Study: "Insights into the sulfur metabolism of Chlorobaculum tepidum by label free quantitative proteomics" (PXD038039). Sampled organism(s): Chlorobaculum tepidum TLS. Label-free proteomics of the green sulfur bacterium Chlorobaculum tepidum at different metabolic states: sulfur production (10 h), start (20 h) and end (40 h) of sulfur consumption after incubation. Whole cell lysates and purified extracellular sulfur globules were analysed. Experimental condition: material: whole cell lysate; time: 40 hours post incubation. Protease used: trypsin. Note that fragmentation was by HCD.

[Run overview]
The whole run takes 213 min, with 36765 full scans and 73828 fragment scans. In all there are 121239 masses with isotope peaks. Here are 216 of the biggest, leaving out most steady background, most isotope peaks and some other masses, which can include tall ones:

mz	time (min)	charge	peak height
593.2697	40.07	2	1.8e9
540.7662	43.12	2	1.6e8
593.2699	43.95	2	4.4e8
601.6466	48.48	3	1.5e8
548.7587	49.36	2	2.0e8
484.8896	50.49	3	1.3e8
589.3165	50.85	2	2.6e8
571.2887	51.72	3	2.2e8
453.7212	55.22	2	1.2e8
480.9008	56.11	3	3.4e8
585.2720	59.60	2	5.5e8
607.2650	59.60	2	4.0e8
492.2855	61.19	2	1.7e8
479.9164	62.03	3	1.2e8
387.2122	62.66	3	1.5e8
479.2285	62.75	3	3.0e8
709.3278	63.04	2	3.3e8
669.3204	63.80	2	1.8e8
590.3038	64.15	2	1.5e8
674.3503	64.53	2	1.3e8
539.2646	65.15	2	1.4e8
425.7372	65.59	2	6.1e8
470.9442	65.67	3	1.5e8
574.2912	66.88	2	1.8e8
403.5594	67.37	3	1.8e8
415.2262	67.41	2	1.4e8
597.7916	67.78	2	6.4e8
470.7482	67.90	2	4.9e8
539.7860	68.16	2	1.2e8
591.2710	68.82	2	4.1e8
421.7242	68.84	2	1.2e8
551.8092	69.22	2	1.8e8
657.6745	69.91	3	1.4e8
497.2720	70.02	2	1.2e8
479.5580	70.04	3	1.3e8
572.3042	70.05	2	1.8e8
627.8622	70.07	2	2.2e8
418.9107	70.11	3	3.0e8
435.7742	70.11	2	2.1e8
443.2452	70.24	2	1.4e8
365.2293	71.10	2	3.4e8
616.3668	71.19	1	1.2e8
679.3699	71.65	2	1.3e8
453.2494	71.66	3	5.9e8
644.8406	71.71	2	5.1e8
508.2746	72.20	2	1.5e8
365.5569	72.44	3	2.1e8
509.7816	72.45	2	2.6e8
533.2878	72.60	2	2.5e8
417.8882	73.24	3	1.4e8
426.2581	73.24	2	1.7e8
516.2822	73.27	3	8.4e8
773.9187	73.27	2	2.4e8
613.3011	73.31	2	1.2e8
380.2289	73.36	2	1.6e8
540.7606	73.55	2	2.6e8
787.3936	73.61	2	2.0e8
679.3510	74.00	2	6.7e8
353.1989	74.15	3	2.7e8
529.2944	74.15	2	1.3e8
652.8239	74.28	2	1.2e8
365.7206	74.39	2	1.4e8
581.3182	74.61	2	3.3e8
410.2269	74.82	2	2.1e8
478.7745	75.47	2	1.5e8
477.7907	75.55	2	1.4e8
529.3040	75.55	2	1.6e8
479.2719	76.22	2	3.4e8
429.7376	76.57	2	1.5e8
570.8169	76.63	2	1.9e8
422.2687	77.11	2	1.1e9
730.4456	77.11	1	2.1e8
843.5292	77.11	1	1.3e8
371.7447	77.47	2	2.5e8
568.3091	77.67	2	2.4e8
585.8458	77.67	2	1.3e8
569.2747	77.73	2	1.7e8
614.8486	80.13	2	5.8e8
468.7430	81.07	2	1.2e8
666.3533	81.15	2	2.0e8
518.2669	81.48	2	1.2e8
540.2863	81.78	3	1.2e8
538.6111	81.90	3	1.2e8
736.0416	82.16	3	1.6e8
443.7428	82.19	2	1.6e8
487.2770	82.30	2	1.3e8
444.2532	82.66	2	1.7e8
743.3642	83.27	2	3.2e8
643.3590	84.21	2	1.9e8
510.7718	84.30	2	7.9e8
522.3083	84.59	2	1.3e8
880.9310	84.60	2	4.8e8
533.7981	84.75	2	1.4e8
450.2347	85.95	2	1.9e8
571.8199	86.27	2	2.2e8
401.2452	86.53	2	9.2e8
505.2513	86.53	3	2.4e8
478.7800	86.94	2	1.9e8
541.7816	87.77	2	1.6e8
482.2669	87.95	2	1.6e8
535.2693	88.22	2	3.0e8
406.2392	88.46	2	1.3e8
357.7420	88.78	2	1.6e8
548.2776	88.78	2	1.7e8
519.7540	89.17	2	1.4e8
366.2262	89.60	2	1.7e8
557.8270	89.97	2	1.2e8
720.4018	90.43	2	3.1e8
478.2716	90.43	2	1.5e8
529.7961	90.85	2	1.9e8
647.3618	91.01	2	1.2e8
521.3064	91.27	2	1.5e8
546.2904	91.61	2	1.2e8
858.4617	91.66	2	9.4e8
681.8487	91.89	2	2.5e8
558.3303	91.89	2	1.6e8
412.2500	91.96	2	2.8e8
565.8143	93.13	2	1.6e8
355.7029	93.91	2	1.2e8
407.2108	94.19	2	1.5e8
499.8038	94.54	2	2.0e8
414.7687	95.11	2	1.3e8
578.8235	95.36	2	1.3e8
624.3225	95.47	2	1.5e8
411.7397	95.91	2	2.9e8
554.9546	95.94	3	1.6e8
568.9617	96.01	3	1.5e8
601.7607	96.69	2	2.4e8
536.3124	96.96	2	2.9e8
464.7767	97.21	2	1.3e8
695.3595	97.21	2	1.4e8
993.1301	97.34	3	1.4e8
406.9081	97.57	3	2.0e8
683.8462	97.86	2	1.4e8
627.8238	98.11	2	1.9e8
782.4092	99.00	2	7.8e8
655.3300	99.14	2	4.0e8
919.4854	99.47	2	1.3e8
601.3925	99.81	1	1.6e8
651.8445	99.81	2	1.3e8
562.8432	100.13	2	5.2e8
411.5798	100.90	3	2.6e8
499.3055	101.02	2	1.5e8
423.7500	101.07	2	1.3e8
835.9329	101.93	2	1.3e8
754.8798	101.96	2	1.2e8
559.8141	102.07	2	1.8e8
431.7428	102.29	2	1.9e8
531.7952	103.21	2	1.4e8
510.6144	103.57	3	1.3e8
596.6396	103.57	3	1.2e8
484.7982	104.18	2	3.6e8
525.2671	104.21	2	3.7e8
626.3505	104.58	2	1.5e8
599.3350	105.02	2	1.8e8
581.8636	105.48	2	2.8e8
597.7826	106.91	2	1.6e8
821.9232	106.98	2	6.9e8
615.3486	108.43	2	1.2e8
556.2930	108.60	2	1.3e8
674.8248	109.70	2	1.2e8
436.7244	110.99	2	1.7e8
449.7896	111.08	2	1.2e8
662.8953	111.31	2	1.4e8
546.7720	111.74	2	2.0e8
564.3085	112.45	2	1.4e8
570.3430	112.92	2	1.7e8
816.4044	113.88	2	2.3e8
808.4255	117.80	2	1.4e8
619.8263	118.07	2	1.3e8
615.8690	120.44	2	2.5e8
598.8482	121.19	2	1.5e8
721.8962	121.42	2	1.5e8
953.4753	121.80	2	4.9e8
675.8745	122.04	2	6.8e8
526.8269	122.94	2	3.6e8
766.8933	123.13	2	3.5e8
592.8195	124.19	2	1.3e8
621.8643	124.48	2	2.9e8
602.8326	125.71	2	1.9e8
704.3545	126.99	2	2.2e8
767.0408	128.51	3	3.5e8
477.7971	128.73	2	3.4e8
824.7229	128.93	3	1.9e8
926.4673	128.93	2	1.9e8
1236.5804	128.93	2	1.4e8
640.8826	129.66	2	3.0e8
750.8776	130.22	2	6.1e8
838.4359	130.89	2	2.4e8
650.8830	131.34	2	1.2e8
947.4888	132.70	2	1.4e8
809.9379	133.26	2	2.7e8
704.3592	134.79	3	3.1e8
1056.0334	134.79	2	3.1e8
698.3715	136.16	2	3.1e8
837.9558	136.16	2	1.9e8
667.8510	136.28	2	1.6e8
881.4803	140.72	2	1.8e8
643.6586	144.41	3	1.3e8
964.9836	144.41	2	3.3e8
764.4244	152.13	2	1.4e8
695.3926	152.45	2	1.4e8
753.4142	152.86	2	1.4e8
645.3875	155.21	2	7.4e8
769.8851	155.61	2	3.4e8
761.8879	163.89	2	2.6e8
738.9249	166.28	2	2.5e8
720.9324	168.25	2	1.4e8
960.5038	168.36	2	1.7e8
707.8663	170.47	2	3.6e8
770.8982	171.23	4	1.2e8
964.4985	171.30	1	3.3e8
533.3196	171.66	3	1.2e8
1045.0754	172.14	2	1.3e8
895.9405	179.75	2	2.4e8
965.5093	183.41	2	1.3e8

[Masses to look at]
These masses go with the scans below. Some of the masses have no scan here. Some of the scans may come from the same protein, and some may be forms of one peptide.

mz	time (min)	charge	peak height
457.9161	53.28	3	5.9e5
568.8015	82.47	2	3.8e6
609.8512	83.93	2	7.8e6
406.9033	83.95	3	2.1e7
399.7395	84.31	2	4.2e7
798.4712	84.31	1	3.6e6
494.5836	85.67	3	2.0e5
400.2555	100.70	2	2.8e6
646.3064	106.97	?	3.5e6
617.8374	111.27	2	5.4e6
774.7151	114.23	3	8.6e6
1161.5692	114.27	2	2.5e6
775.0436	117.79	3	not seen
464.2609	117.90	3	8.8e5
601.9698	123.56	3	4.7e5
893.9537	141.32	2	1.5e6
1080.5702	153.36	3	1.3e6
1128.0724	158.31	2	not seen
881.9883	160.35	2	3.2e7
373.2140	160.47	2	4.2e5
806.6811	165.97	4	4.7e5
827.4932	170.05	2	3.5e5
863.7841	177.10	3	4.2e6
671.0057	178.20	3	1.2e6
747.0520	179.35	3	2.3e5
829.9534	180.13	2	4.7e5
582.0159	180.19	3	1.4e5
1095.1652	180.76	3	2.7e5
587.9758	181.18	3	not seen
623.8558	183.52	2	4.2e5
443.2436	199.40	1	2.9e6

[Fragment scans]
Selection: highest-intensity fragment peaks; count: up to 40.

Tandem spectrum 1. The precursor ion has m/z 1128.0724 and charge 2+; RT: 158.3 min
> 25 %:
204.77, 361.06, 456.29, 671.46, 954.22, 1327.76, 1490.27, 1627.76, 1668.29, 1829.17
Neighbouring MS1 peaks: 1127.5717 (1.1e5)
Ion assignments: y4 at 456.29; y13 at 1327.76
Peptide: FFNAM[+15.9949]AETSETVAATLVPAIR (60%)
From: Oxidoreductase, short chain dehydrogenase/reductase family (CT1143, Q8KDB1), if the peptide is right

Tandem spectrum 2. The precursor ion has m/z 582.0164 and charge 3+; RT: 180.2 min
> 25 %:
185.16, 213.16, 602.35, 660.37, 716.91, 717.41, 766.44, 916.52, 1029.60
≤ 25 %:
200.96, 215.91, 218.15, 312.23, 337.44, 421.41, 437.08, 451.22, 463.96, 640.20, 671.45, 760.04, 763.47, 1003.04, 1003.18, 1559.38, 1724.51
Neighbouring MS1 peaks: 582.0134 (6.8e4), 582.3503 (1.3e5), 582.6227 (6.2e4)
Ion assignments: no assignments
Peptide: no confident match

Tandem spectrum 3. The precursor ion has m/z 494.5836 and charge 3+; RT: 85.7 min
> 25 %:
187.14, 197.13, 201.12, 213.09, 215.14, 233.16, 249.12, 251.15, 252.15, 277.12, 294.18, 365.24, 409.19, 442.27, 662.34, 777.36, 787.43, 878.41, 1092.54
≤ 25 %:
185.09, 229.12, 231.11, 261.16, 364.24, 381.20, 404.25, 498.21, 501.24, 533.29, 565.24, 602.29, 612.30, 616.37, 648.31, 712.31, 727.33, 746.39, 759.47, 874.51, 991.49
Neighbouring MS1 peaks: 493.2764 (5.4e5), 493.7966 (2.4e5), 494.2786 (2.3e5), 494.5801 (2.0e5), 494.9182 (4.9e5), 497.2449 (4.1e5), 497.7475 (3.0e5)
Ion assignments: y3 +KEK at 404.25; y4 +E at 533.29; y5 +E at 662.34; y6 +D at 777.36; y7 +T at 878.41; y8 +L at 991.49; y9 +T at 1092.54; b2 +LF at 261.16; y10-H2O(2+) at 602.29; a2 at 233.16
Peptide: LFETLTDEEKEK (99%)
From: EntD/Gsp/HetI/Sfp family protein (CT2196, Q8KAG6)

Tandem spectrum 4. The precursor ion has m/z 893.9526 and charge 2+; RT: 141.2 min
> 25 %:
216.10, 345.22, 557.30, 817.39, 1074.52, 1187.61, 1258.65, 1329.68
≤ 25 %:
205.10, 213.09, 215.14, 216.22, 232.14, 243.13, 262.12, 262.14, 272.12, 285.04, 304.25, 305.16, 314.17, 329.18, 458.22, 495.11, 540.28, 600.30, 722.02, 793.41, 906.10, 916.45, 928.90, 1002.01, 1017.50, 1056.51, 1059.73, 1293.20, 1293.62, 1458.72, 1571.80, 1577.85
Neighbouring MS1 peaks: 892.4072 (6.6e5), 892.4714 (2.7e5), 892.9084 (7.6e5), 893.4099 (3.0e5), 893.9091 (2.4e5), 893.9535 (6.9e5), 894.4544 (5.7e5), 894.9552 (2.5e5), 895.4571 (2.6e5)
Ion assignments: y2 +GR at 232.14; y3 +L at 345.22; y5 +PD at 557.30; y7 +ME at 817.39; y8 +V at 916.45; y9 +T at 1017.50; y10 +G at 1074.52; y11 +L at 1187.61; y12 +A at 1258.65; y13 +A at 1329.68; y14 +E at 1458.72; y15 +I at 1571.80; b2 +SQ at 216.10; b3 +I at 329.18; b4 +E at 458.22; b6 +AA at 600.30; y5-NH3 at 540.28; y10-H2O at 1056.51; internal-PD at 213.09; internal-IE-CO at 215.14; internal-IE at 243.13; internal-EAA at 272.12; internal-IEA at 314.17
Peptide: SQIEAALGTVMEPDLGR (99%)
From: Iron-sulfur cluster carrier protein (CT1785, Q8KBK2)

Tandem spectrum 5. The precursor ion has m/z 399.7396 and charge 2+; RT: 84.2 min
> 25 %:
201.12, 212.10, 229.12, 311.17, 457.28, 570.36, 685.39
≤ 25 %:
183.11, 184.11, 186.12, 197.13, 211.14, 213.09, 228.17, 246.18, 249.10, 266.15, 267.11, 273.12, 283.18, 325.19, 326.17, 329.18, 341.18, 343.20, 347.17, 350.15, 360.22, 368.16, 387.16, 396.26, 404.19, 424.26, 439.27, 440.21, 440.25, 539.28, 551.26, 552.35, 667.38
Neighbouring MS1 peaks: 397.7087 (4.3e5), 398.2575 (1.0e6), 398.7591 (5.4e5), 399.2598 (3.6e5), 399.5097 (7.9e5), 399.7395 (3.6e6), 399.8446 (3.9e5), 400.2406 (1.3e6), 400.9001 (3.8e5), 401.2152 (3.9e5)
Ion assignments: y2 +VK at 246.18; y3 +N at 360.22; y4 +P at 457.28; y5 +L at 570.36; y6 +D at 685.39; y6(2+) at 343.20; b2 +ID at 229.12; y2-H2O at 228.17; y4-H2O at 439.27; y4-NH3 at 440.25; y6-H2O at 667.38; a2 at 201.12; internal-PN-CO at 184.11; internal-LP at 211.14; internal-PN at 212.10; internal-PNV at 311.17; internal-LPN at 325.19; internal-DLP at 326.17; internal-LPNV at 424.26; internal-DLPN at 440.21
Peptide: IDLPNVK (99%)
From: Iron-sulfur cluster carrier protein (CT1785, Q8KBK2)
Apparently also in the isolation window: TEHMFFGGDR (3+, m/z 399.51): y3 at 347.17; b3 at 368.16; y4 at 404.19; y5 at 551.26

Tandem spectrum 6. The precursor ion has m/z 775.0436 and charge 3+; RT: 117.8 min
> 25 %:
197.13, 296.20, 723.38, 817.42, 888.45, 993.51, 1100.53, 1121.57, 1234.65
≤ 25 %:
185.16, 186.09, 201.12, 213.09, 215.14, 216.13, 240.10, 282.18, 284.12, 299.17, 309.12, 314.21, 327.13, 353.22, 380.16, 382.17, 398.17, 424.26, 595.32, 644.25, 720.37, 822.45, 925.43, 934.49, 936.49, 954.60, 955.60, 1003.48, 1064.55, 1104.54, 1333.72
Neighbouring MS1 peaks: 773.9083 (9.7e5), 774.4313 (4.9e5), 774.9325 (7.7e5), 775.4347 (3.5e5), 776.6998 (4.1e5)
Ion assignments: y7 at 720.37; y8 +P at 817.42; y9 +A at 888.45; y10 +D at 1003.48; y11 +P at 1100.53; b7 at 644.25; b10 +PAI at 925.43; internal-IPA at 282.18; internal-PDA at 284.12; internal-IAN at 299.17; internal-NPD at 327.13; internal-ANPD at 398.17
Peptide: EGGDN[+0.9840]GIPAIIANPDAPTSQAASR (80%)
From: Iron-sulfur cluster carrier protein (CT1785, Q8KBK2), if the peptide is right

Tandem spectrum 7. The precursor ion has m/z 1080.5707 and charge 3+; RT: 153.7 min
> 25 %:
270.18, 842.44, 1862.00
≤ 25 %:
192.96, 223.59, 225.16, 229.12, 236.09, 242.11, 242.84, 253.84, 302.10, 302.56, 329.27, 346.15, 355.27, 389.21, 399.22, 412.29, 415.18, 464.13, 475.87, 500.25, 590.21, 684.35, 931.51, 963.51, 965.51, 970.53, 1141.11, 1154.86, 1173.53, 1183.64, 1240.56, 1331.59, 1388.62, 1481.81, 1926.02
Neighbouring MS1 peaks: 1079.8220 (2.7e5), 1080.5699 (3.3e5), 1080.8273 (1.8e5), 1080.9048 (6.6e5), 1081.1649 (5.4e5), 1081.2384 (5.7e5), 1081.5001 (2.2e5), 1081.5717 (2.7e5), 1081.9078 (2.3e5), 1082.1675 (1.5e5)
Ion assignments: y3 +NQK at 389.21; y7 at 842.44; y8 +K at 970.53; y10 +NV at 1183.64; y13 +GLQ at 1481.81; y17 at 1926.02; y17(2+) at 963.51; b3 +VGL at 270.18; b7 at 684.35; y4-NH3 at 500.25; y17-CH4SO at 1862.00; y17-CH4SO(2+) at 931.51; internal-ID at 229.12; internal-GPS at 242.11; internal-DAD at 302.10; internal-PTM[+15.9949] at 346.15; internal-GLID at 399.22; internal-IDAD at 415.18
Peptide: VGLIDADLYGPSIPTM[+15.9949]VGLQNVKPEVQNQK (90%)
From: Iron-sulfur cluster carrier protein (CT1785, Q8KBK2)

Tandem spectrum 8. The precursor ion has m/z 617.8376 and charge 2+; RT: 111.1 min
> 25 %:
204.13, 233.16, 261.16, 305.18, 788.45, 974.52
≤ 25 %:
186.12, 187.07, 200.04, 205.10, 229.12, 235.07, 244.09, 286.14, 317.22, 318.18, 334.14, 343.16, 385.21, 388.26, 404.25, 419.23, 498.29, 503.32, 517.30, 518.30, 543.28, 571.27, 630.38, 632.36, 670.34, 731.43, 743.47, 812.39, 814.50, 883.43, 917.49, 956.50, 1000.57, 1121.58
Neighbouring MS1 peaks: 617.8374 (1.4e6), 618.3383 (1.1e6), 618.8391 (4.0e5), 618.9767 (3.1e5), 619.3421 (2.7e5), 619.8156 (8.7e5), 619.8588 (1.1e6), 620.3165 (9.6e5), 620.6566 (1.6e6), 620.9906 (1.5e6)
Ion assignments: y2 +GK at 204.13; y3 +T at 305.18; y4 +V at 404.25; y5 +V at 503.32; y6 +E at 632.36; y7 +V at 731.43; y8 +G at 788.45; y9 +E at 917.49; y10 +G at 974.52; y11 +F at 1121.58; b2 +LF at 261.16; b3 +G at 318.18; y2-H2O at 186.12; y10-H2O at 956.50; a2 at 233.16; internal-GE at 187.07; internal-FG at 205.10; internal-VE at 229.12; internal-GEG at 244.09; internal-EGV at 286.14; internal-FGE at 334.14; internal-GEGV at 343.16; internal-GVEV at 385.21
Peptide: LFGEGVEVVTGK (99%)
From: NAD(P)-binding domain-containing protein (CT2065, Q8KAU0)
Apparently also in the isolation window: SM[+15.9949]GEALIEAIGK (2+, m/z 617.82): b2 at 235.07; y3 at 317.22; y4 at 388.26; y5 at 517.30; y6 at 630.38; y7 at 743.47; y8 at 814.50; y10 at 1000.57

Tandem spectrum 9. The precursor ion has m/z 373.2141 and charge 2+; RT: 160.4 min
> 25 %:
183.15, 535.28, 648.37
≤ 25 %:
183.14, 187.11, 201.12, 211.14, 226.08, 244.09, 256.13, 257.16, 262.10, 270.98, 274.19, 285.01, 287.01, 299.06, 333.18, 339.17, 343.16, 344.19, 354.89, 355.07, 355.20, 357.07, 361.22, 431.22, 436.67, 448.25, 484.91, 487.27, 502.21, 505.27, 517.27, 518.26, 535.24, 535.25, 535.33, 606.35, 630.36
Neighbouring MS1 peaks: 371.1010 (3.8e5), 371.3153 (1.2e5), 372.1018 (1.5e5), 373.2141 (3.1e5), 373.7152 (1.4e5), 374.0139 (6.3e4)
Ion assignments: y2 +VR at 274.19; y3 +S at 361.22; y4 +S at 448.25; y5 +S at 535.28; y6 +I at 648.37; b2 +PI at 211.14; y2-NH3 at 257.16; y3-NH3 at 344.19; y4-NH3 at 431.22; y5-H2O at 517.27; y5-NH3 at 518.26; y6-H2O at 630.36; a2 at 183.15; internal-SV at 187.11; internal-IS at 201.12; internal-SSS-H2O at 244.09; internal-SSS at 262.10
Peptide: PISSSVR (99%)
From: Iron-sulfur cluster carrier protein (CT1785, Q8KBK2)

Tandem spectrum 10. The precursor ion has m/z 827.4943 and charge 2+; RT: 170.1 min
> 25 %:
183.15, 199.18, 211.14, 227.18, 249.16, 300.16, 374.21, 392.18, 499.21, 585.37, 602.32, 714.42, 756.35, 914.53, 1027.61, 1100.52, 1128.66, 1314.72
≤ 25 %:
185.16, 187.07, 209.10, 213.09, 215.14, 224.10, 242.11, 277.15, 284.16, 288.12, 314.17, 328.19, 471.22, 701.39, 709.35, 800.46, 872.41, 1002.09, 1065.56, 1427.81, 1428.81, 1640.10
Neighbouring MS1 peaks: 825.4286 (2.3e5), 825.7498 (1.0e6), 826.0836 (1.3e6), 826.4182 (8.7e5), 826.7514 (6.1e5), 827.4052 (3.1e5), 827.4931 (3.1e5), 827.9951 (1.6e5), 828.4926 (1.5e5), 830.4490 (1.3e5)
Ion assignments: y5 at 585.37; y6 +E at 714.42; y8 +SI at 914.53; y9 +L at 1027.61; y10 +T at 1128.66; y12 +GE at 1314.72; y13 +L at 1427.81; b2 +LL at 227.18; a2 at 199.18; internal-GE at 187.07; internal-TL at 215.14; internal-GET at 288.12; internal-LGE at 300.16; y13 M+1 at 1428.81
Peptide: LLLGETLSIEPSLIR (99%)
From: EntD/Gsp/HetI/Sfp family protein (CT2196, Q8KAG6)

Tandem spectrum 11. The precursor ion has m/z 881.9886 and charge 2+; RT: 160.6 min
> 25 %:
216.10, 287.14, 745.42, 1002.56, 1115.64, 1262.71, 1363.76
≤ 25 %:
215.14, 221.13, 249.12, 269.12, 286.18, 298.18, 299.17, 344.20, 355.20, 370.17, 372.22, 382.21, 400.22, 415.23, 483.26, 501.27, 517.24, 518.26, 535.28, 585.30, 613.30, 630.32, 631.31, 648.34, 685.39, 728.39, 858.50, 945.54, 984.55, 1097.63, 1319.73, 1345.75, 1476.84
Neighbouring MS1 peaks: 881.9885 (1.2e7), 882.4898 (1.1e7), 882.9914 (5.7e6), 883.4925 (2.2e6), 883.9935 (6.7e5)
Ion assignments: y5 at 535.28; y7 +PI at 745.42; y8 +I at 858.50; y9 +S at 945.54; y10 +G at 1002.56; y11 +L at 1115.64; y12 +F at 1262.71; y13 +T at 1363.76; y14 +I at 1476.84; b2 +TN at 216.10; b3 +A at 287.14; b4 +I at 400.22; b5 +T at 501.27; b6 +F at 648.34; y3-NH3 at 344.20; y5-NH3 at 518.26; y7-NH3 at 728.39; y10-H2O at 984.55; y11-H2O at 1097.63; y13-H2O at 1345.75; b3-H2O at 269.12; b4-H2O at 382.21; b5-H2O at 483.26; b6-H2O at 630.32; b6-NH3 at 631.31; a4 at 372.22; internal-IT at 215.14; internal-TF-CO at 221.13; internal-TF at 249.12; internal-AIT at 286.18; internal-SIP at 298.18; internal-NAI at 299.17; internal-GSIP at 355.20
Peptide: TNAITFLGSIPISSSVR (99%)
From: Iron-sulfur cluster carrier protein (CT1785, Q8KBK2)

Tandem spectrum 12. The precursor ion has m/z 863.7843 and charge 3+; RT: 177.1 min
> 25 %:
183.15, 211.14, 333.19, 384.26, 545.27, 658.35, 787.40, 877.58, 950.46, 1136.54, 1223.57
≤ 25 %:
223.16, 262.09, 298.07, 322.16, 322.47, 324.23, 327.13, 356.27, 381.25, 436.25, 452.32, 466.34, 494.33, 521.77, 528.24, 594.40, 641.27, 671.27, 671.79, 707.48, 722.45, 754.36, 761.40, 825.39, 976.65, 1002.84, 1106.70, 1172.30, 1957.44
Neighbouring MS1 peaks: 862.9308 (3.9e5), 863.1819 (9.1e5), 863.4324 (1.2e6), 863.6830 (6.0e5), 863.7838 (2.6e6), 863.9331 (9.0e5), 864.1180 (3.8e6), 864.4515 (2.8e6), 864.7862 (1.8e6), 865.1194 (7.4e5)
Ion assignments: y3 +GTR at 333.19; y5 +PD at 545.27; y6 +L at 658.35; y7 +E at 787.40; y8 +Y at 950.46; y9 +W at 1136.54; y10 +S at 1223.57; b4 at 384.26; b6 +PI at 594.40; b7 +L at 707.48; b9 +GL at 877.58; b10 +V at 976.65; y5-NH3 at 528.24; b2-NH3 at 211.14; a4 at 356.27; internal-NM[+15.9949] at 262.09; internal-PIL at 324.23; internal-PILG at 381.25; internal-PILGL at 494.33
Peptide: KVGVPILGLVENM[+15.9949]SWYELPDGTR (99%)
From: Iron-sulfur cluster carrier protein (CT1785, Q8KBK2)

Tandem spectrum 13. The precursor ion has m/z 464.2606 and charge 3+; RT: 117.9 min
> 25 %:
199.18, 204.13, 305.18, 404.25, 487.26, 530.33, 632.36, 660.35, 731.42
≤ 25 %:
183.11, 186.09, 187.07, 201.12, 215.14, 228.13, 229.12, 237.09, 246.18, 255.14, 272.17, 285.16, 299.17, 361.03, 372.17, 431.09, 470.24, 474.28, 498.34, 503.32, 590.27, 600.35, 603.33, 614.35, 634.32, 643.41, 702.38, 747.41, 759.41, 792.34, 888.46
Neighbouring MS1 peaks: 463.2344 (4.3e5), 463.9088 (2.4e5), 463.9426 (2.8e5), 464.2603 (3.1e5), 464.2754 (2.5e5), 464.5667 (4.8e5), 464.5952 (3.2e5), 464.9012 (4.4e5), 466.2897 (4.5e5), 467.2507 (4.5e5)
Against scan 8, the neutral mass is about 156.10 Da heavier. The peaks in common include that scan's y2, y3, y4, y5 and y6. Moved by the same mass: that scan's b3 to 474.28 (b4 here).
Ion assignments: y2 +GK at 204.13; y3 +T at 305.18; y4 +V at 404.25; y5 +V at 503.32; y6 +E at 632.36; b4 at 474.28; b5 +E at 603.33; b6 +G at 660.35; b7 +V at 759.41; b8 +E at 888.46; y6-H2O at 614.35; a7 at 731.42; internal-VT-H2O at 183.11; internal-GE at 187.07; internal-VT at 201.12; internal-VE at 229.12
Peptide: RLFGEGVEVVTGK (99%)
From: NAD(P)-binding domain-containing protein (CT2065, Q8KAU0)

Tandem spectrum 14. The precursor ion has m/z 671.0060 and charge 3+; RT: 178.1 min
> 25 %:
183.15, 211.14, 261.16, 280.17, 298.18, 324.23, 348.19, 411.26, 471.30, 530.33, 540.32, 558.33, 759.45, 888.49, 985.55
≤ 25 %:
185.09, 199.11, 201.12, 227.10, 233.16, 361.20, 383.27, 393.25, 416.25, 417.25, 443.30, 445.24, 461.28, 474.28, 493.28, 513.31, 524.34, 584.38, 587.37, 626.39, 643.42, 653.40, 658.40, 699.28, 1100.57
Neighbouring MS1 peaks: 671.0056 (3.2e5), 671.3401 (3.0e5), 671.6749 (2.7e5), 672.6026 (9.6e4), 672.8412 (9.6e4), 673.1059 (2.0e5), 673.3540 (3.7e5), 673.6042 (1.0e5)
Ion assignments: y2 +WR at 361.20; y3 +I at 474.28; y4 +L at 587.37; y5 +A at 658.40; y6 +T at 759.45; y7 +E at 888.49; y8 +P at 985.55; y8(2+) at 493.28; y9 +D at 1100.57; b6 at 699.28; internal-GFLV at 417.25
Peptide: M[+15.9949]M[+15.9949]SIGFLVDPETALIWR (99%)
From: Iron-sulfur cluster carrier protein (CT1785, Q8KBK2)

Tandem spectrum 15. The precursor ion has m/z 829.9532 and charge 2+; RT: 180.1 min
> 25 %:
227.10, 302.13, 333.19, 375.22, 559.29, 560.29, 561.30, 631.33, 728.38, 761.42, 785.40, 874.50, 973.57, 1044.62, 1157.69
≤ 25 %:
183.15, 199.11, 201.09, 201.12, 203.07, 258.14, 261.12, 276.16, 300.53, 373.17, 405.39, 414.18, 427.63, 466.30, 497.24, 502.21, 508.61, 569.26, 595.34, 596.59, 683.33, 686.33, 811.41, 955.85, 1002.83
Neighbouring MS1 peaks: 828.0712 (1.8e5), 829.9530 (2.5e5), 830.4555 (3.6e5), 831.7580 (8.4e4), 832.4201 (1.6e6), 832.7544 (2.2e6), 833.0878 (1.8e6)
Ion assignments: y2 +EK at 276.16; y3 +V at 375.22; y4 +W at 561.30; y6 +SL at 761.42; y7 +L at 874.50; y8 +V at 973.57; y9 +A at 1044.62; y10 +L at 1157.69; b2 +SD at 203.07; b3 +V at 302.13; b4 +A at 373.17; b5 +E at 502.21; b7 +LA at 686.33; b8 +V at 785.40; y2-H2O at 258.14; internal-AE at 201.09; internal-LS at 201.12
Peptide: SDVAELAVLSLWVEK (99%)
From: NAD(P)-binding domain-containing protein (CT2065, Q8KAU0)

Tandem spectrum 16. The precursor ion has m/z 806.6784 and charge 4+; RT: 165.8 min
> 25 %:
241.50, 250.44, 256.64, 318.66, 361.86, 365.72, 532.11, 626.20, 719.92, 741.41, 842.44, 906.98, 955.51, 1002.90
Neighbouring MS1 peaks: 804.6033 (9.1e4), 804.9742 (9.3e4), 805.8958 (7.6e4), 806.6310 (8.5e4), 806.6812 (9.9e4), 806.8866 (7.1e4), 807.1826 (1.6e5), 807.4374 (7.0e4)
Ion assignments: y7 at 842.44; y13(2+) at 741.41; y16(2+) +TMV at 906.98; y17(2+) +P at 955.51
Peptide: VGLIDADLYGPSIPTMVGLQNVKPEVQNQK (60%)
From: Iron-sulfur cluster carrier protein (CT1785, Q8KBK2), if the peptide is right

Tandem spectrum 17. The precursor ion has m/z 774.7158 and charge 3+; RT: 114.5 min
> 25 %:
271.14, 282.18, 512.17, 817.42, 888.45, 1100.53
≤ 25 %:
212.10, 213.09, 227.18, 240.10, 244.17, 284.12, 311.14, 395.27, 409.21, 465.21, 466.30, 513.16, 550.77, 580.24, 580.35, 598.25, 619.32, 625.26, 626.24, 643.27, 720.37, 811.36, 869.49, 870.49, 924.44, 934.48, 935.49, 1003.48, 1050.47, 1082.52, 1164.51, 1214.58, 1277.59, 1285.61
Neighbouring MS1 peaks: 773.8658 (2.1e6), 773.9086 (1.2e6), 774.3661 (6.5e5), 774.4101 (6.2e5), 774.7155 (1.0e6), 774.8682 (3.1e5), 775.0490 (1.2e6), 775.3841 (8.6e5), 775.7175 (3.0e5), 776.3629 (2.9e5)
Ion assignments: y6 at 619.32; y7 +T at 720.37; y8 +P at 817.42; y8(2+) at 409.21; y9 +A at 888.45; y10 +D at 1003.48; y11 +P at 1100.53; y11(2+) at 550.77; y12 +N at 1214.58; y13 +A at 1285.61; b7 at 643.27; b9 +PA at 811.36; b10 +I at 924.44; y11-H2O at 1082.52; b6-H2O at 512.17; b6-NH3 at 513.16; b7-H2O at 625.26; b7-NH3 at 626.24; internal-NP at 212.10; internal-PD at 213.09; internal-II at 227.18; internal-QAA at 271.14; internal-IPA at 282.18; internal-PDA at 284.12; internal-IPAI at 395.27; internal-PAIIA at 466.30; internal-PAIIAN at 580.35
Peptide: EGGDNGIPAIIANPDAPTSQAASR (90%)
From: Iron-sulfur cluster carrier protein (CT1785, Q8KBK2)

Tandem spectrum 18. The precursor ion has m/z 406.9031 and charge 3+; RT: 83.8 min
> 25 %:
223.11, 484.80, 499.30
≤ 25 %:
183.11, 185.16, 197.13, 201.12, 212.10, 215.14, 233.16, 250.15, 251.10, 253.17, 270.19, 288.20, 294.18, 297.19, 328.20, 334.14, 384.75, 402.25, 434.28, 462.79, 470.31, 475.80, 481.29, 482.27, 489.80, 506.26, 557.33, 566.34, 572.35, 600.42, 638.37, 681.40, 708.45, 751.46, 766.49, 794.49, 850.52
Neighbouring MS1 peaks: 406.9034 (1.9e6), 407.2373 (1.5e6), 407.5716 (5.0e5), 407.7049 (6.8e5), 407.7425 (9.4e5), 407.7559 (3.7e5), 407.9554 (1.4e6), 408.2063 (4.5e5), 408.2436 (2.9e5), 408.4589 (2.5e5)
Ion assignments: y2 +LR at 288.20; y4 +GG at 402.25; y5 +P at 499.30; y5(2+) at 250.15; y6(2+) +R at 328.20; y7(2+) +I at 384.75; y8(2+) +V at 434.28; y9(2+) +T at 484.80; y10(2+) +Y at 566.34; b2 +SY at 251.10; y2-H2O at 270.19; y5-NH3 at 482.27; y6-NH3 at 638.37; y7-NH3 at 751.46; y8-NH3 at 850.52; y9-H2O(2+) at 475.80; y10-H2O(2+) at 557.33; b3-H2O at 334.14; a2 at 223.11; internal-TV-H2O at 183.11; internal-TV at 201.12; internal-PGG at 212.10; internal-TVIR at 470.31
Peptide: SYTVIRPGGLR (99%)
From: NAD(P)-binding domain-containing protein (CT2065, Q8KAU0)

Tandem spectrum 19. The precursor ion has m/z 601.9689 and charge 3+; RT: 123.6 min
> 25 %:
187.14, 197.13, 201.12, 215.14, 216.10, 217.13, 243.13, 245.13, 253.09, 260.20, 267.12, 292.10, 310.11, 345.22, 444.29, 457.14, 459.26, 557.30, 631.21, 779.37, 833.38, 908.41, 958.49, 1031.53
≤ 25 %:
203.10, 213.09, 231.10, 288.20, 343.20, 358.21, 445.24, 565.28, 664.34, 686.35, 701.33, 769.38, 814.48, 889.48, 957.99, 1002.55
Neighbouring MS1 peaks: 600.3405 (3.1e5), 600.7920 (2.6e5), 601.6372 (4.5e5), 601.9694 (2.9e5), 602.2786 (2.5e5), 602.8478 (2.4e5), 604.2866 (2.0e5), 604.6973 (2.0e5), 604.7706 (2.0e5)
Ion assignments: y3 +LGR at 345.22; y5 +PD at 557.30; y6 +E at 686.35; y7 +M[+15.9949] at 833.38; b2 +SQ at 216.10; y7-CH4SO at 769.38; y13-H2O(2+) at 664.34
Peptide: SQIEAALGTVM[+15.9949]EPDLGR as its M+1 isotope (85%)
From: Iron-sulfur cluster carrier protein (CT1785, Q8KBK2)

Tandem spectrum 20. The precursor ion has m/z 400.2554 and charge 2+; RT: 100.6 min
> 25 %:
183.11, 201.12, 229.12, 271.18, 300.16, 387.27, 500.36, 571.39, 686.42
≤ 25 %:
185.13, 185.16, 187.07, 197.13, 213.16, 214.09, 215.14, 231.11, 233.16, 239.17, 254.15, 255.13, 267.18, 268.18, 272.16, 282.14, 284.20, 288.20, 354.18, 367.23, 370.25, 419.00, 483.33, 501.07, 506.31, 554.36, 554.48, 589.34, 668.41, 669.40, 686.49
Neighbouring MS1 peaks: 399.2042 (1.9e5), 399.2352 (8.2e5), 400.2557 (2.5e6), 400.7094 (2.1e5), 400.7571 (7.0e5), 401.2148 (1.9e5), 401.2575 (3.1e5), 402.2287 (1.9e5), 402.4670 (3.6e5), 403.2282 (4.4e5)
Ion assignments: y2 +LR at 288.20; y3 +V at 387.27; y4 +L at 500.36; y5 +A at 571.39; y6 +D at 686.42; b2 +LD at 229.12; b3 +A at 300.16; y2-NH3 at 271.18; y3-NH3 at 370.25; y4-NH3 at 483.33; y5-NH3 at 554.36; y6-H2O at 668.41; y6-NH3 at 669.40; b3-H2O at 282.14; a2 at 201.12; a3 at 272.16; internal-AL at 185.13; internal-LV-CO at 185.16; internal-DA at 187.07; internal-LV at 213.16; internal-ALV at 284.20
Peptide: LDALVLR (99%)
From: Peptide ABC transporter, permease protein, putative (CT1364, Q8KCP9)

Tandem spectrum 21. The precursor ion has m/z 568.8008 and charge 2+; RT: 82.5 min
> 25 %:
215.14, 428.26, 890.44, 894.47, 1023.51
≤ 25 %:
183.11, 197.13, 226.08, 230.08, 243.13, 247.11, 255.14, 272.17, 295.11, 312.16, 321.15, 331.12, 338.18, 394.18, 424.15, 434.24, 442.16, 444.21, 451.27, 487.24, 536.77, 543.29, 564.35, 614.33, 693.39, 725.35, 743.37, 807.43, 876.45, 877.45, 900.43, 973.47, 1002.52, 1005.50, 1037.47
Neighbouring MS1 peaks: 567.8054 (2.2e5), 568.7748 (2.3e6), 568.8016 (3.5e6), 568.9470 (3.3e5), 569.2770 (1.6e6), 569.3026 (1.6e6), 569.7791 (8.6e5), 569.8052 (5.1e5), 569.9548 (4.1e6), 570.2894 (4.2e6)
Ion assignments: y2 +YR at 338.18; y3 +L at 451.27; y4 +L at 564.35; y5 +E at 693.39; y6 +N at 807.43; y7 +S at 894.47; y8 +E at 1023.51; b2 +IE at 243.13; b4 +SN at 444.21; y2-NH3 at 321.15; y3-NH3 at 434.24; y7-H2O at 876.45; y7-NH3 at 877.45; y8-H2O at 1005.50; b3-H2O at 312.16; a2 at 215.14; internal-ESN at 331.12
Peptide: IESNELLYR (99%)
From: Peptide ABC transporter, permease protein, putative (CT1364, Q8KCP9)
Apparently also in the isolation window: VM[+15.9949]FEADGVPR (2+, m/z 568.77): b2 at 247.11; y2 at 272.17; b3 at 394.18; y4 at 428.26; y5 at 543.29; y6 at 614.33; y7 at 743.37; y8 at 890.44; y9 at 1037.47

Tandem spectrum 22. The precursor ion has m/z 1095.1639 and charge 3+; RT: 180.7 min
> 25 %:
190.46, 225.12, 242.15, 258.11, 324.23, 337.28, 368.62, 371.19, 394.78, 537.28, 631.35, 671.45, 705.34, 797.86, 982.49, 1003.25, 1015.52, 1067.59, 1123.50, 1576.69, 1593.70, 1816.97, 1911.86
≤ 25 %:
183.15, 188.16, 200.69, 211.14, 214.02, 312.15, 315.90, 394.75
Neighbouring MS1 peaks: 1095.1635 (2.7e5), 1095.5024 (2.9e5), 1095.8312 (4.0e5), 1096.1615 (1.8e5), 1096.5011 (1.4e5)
Ion assignments: no assignments
Peptide: no peptide assigned

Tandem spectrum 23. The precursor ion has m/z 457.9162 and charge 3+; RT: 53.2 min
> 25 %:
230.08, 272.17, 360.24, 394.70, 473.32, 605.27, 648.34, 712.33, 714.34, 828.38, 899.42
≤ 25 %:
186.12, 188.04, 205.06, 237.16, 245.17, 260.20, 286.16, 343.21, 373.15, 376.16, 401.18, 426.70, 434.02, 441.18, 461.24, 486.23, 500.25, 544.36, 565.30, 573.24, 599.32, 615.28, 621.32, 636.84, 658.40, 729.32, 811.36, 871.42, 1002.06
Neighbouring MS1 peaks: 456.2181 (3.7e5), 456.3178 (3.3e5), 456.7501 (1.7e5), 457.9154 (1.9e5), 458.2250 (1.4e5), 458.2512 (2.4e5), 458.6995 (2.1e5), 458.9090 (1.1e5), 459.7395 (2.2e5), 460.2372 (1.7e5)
Ion assignments: y3 +GKR at 360.24; y4 +I at 473.32; y4(2+) at 237.16; y5 +A at 544.36; y6 +N at 658.40; y11(2+) at 636.84; b4 at 486.23; b5 +I at 599.32; b6 +D at 714.34; b7 +N at 828.38; b8 +A at 899.42; b7-NH3 at 811.36; a3 at 343.21; a8 at 871.42; internal-GK at 186.12; internal-DRDI at 500.25
Peptide: VDRDIDNAIGKR (99%)
From: Lipoprotein (CT1723, Q8KBR1)

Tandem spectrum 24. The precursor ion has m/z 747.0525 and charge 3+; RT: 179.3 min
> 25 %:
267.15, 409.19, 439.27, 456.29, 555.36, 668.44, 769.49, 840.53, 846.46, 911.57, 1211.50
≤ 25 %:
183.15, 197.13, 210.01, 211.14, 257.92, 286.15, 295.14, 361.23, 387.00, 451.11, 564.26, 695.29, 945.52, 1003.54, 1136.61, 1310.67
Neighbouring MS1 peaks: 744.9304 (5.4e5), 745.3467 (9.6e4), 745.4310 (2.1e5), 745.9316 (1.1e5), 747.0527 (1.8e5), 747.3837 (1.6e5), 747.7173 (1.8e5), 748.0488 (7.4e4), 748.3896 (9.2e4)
Ion assignments: y4 at 456.29; y5 +V at 555.36; y6 +L at 668.44; y7 +T at 769.49; y8 +A at 840.53; y9 +A at 911.57; b2 +FF at 295.14; b3 +N at 409.19; y4-NH3 at 439.27; b11-H2O at 1211.50; a2 at 267.15; internal-VP at 197.13
Peptide: FFNAMAETSETVAATLVPAIR (90%)
From: Oxidoreductase, short chain dehydrogenase/reductase family (CT1143, Q8KDB1)

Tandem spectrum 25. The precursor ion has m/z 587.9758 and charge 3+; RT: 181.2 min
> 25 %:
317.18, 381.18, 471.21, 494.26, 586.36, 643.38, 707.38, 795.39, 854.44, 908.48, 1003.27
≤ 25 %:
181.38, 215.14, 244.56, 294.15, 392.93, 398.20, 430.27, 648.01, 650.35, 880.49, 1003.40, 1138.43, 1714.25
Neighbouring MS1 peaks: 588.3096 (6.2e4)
Ion assignments: y2 +M[+15.9949]K at 294.15; y3 +S at 381.18; y4 +L at 494.26; y6 +GV at 650.35; y7 +G at 707.38; y8 +F at 854.44; b3 +WFH at 471.21; b6 +PLN at 795.39; b6(2+) at 398.20; b7 +L at 908.48; y3-CH4SO at 317.18; y4-CH4SO at 430.27; y6-CH4SO at 586.36; y7-CH4SO at 643.38; a7 at 880.49
Peptide: WFHPLNLFGGVLSM[+15.9949]K (99%)
From: NAD(P)-binding domain-containing protein (CT2065, Q8KAU0)

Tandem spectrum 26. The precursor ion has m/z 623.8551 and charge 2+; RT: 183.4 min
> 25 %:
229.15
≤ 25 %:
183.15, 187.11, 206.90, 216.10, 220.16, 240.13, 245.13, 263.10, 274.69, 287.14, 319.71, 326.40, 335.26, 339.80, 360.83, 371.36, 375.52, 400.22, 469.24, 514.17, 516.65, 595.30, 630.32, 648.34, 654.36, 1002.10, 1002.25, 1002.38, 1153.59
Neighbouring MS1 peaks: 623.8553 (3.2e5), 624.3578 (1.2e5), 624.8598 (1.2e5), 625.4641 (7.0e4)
Against scan 11, this peptide measures about 516.27 Da lighter. Shared peaks include scan 11's b2, b3, b4 and b6. Moved by the same mass: that scan's y7 to 229.15 (y2 here).
Ion assignments: y2 +PI at 229.15; b2 +TN at 216.10; b3 +A at 287.14; b4 +I at 400.22; b6 +TF at 648.34; b6-H2O at 630.32
Peptide: TNAITFLGSIPI (80%)
From: Iron-sulfur cluster carrier protein (CT1785, Q8KBK2), if the peptide is right

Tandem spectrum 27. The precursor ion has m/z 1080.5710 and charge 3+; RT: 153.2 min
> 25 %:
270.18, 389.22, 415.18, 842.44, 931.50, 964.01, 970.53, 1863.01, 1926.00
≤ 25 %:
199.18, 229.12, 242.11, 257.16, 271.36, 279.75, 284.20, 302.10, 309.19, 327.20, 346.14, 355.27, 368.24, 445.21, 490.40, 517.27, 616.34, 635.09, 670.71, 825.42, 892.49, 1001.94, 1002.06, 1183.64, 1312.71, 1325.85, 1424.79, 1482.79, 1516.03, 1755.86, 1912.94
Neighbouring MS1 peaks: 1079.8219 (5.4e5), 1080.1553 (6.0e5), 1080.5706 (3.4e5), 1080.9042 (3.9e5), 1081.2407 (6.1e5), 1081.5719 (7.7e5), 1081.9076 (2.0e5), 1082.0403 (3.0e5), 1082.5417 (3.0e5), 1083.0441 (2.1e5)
The same precursor as scan 7. The peaks in common include scan 7's b3, y3, y7, y8, y10 and y17.
Ion assignments: y3 +NQK at 389.22; y4 +Q at 517.27; y5 +V at 616.34; y7 +PE at 842.44; y8 +K at 970.53; y10 +NV at 1183.64; y12 +LQ at 1424.79; y17 at 1926.00; b3 +VGL at 270.18; y2-H2O at 257.16; y7-NH3 at 825.42; internal-ID at 229.12; internal-GPS at 242.11; internal-GLI at 284.20; internal-DAD at 302.10; internal-PTM[+15.9949] at 346.14; internal-IDAD at 415.18; internal-PTM[+15.9949]V at 445.21
Peptide: VGLIDADLYGPSIPTM[+15.9949]VGLQNVKPEVQNQK (90%)
From: Iron-sulfur cluster carrier protein (CT1785, Q8KBK2)

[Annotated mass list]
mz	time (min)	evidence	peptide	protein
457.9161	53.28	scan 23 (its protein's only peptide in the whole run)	VDRDIDNAIGKR	Lipoprotein (Q8KBR1) (rests on one peptide)
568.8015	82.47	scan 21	IESNELLYR	Peptide ABC transporter, permease protein, putative (Q8KCP9)
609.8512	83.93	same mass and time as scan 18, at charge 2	SYTVIRPGGLR	NAD(P)-binding domain-containing protein (Q8KAU0)
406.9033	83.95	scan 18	SYTVIRPGGLR	NAD(P)-binding domain-containing protein (Q8KAU0)
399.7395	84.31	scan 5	IDLPNVK	Iron-sulfur cluster carrier protein (Q8KBK2)
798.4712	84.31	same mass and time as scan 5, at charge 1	IDLPNVK	Iron-sulfur cluster carrier protein (Q8KBK2)
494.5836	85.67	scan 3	LFETLTDEEKEK	EntD/Gsp/HetI/Sfp family protein (Q8KAG6)
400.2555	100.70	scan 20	LDALVLR	Peptide ABC transporter, permease protein, putative (Q8KCP9)
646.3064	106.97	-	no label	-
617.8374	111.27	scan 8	LFGEGVEVVTGK	NAD(P)-binding domain-containing protein (Q8KAU0)
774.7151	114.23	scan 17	EGGDNGIPAIIANPDAPTSQAASR	Iron-sulfur cluster carrier protein (Q8KBK2)
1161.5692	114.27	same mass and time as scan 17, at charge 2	EGGDNGIPAIIANPDAPTSQAASR	Iron-sulfur cluster carrier protein (Q8KBK2)
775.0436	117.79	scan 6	EGGDN[+0.9840]GIPAIIANPDAPTSQAASR (uncertain)	Iron-sulfur cluster carrier protein (Q8KBK2), if the peptide is right
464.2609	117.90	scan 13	RLFGEGVEVVTGK	NAD(P)-binding domain-containing protein (Q8KAU0)
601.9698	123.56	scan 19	SQIEAALGTVM[+15.9949]EPDLGR as its M+1 isotope	Iron-sulfur cluster carrier protein (Q8KBK2)
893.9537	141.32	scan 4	SQIEAALGTVMEPDLGR	Iron-sulfur cluster carrier protein (Q8KBK2)
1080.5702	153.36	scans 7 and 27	VGLIDADLYGPSIPTM[+15.9949]VGLQNVKPEVQNQK	Iron-sulfur cluster carrier protein (Q8KBK2)
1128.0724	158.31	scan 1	FFNAM[+15.9949]AETSETVAATLVPAIR (uncertain)	Oxidoreductase, short chain dehydrogenase/reductase family (Q8KDB1), if the peptide is right
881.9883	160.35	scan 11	TNAITFLGSIPISSSVR	Iron-sulfur cluster carrier protein (Q8KBK2)
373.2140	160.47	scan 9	PISSSVR	Iron-sulfur cluster carrier protein (Q8KBK2)
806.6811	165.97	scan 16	VGLIDADLYGPSIPTMVGLQNVKPEVQNQK (uncertain)	Iron-sulfur cluster carrier protein (Q8KBK2), if the peptide is right
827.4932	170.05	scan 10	LLLGETLSIEPSLIR	EntD/Gsp/HetI/Sfp family protein (Q8KAG6)
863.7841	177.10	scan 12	KVGVPILGLVENM[+15.9949]SWYELPDGTR	Iron-sulfur cluster carrier protein (Q8KBK2)
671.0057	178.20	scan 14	M[+15.9949]M[+15.9949]SIGFLVDPETALIWR	Iron-sulfur cluster carrier protein (Q8KBK2)
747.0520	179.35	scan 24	FFNAMAETSETVAATLVPAIR	Oxidoreductase, short chain dehydrogenase/reductase family (Q8KDB1)
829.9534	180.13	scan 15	SDVAELAVLSLWVEK	NAD(P)-binding domain-containing protein (Q8KAU0)
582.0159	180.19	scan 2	no label	-
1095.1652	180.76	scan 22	no label	-
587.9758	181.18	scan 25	WFHPLNLFGGVLSM[+15.9949]K	NAD(P)-binding domain-containing protein (Q8KAU0)
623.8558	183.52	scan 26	TNAITFLGSIPI (uncertain)	Iron-sulfur cluster carrier protein (Q8KBK2), if the peptide is right
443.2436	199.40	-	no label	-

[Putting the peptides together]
- Scans 3 and 10: 2 peptides of EntD/Gsp/HetI/Sfp family protein (CT2196, Q8KAG6). These scans cover residues 26-37 and 59-73 of its 242 residues.
- Scans 4, 5, 7, 9, 11, 12, 14, 17, 19 and 27: 8 peptides of Iron-sulfur cluster carrier protein (CT1785, Q8KBK2). These scans cover residues 7-23, 115-121, 153-182, 193-209, 279-301 and 316-356 of its 375 residues. Scans 6, 16 and 26 may belong here too.
- Scans 8, 13, 15, 18 and 25: 5 peptides of NAD(P)-binding domain-containing protein (CT2065, Q8KAU0). These scans cover residues 47-59, 125-139, 156-166 and 191-205 of its 233 residues.
- Scans 20 and 21: 2 peptides of Peptide ABC transporter, permease protein, putative (CT1364, Q8KCP9). These scans cover residues 181-187 and 234-242 of its 494 residues.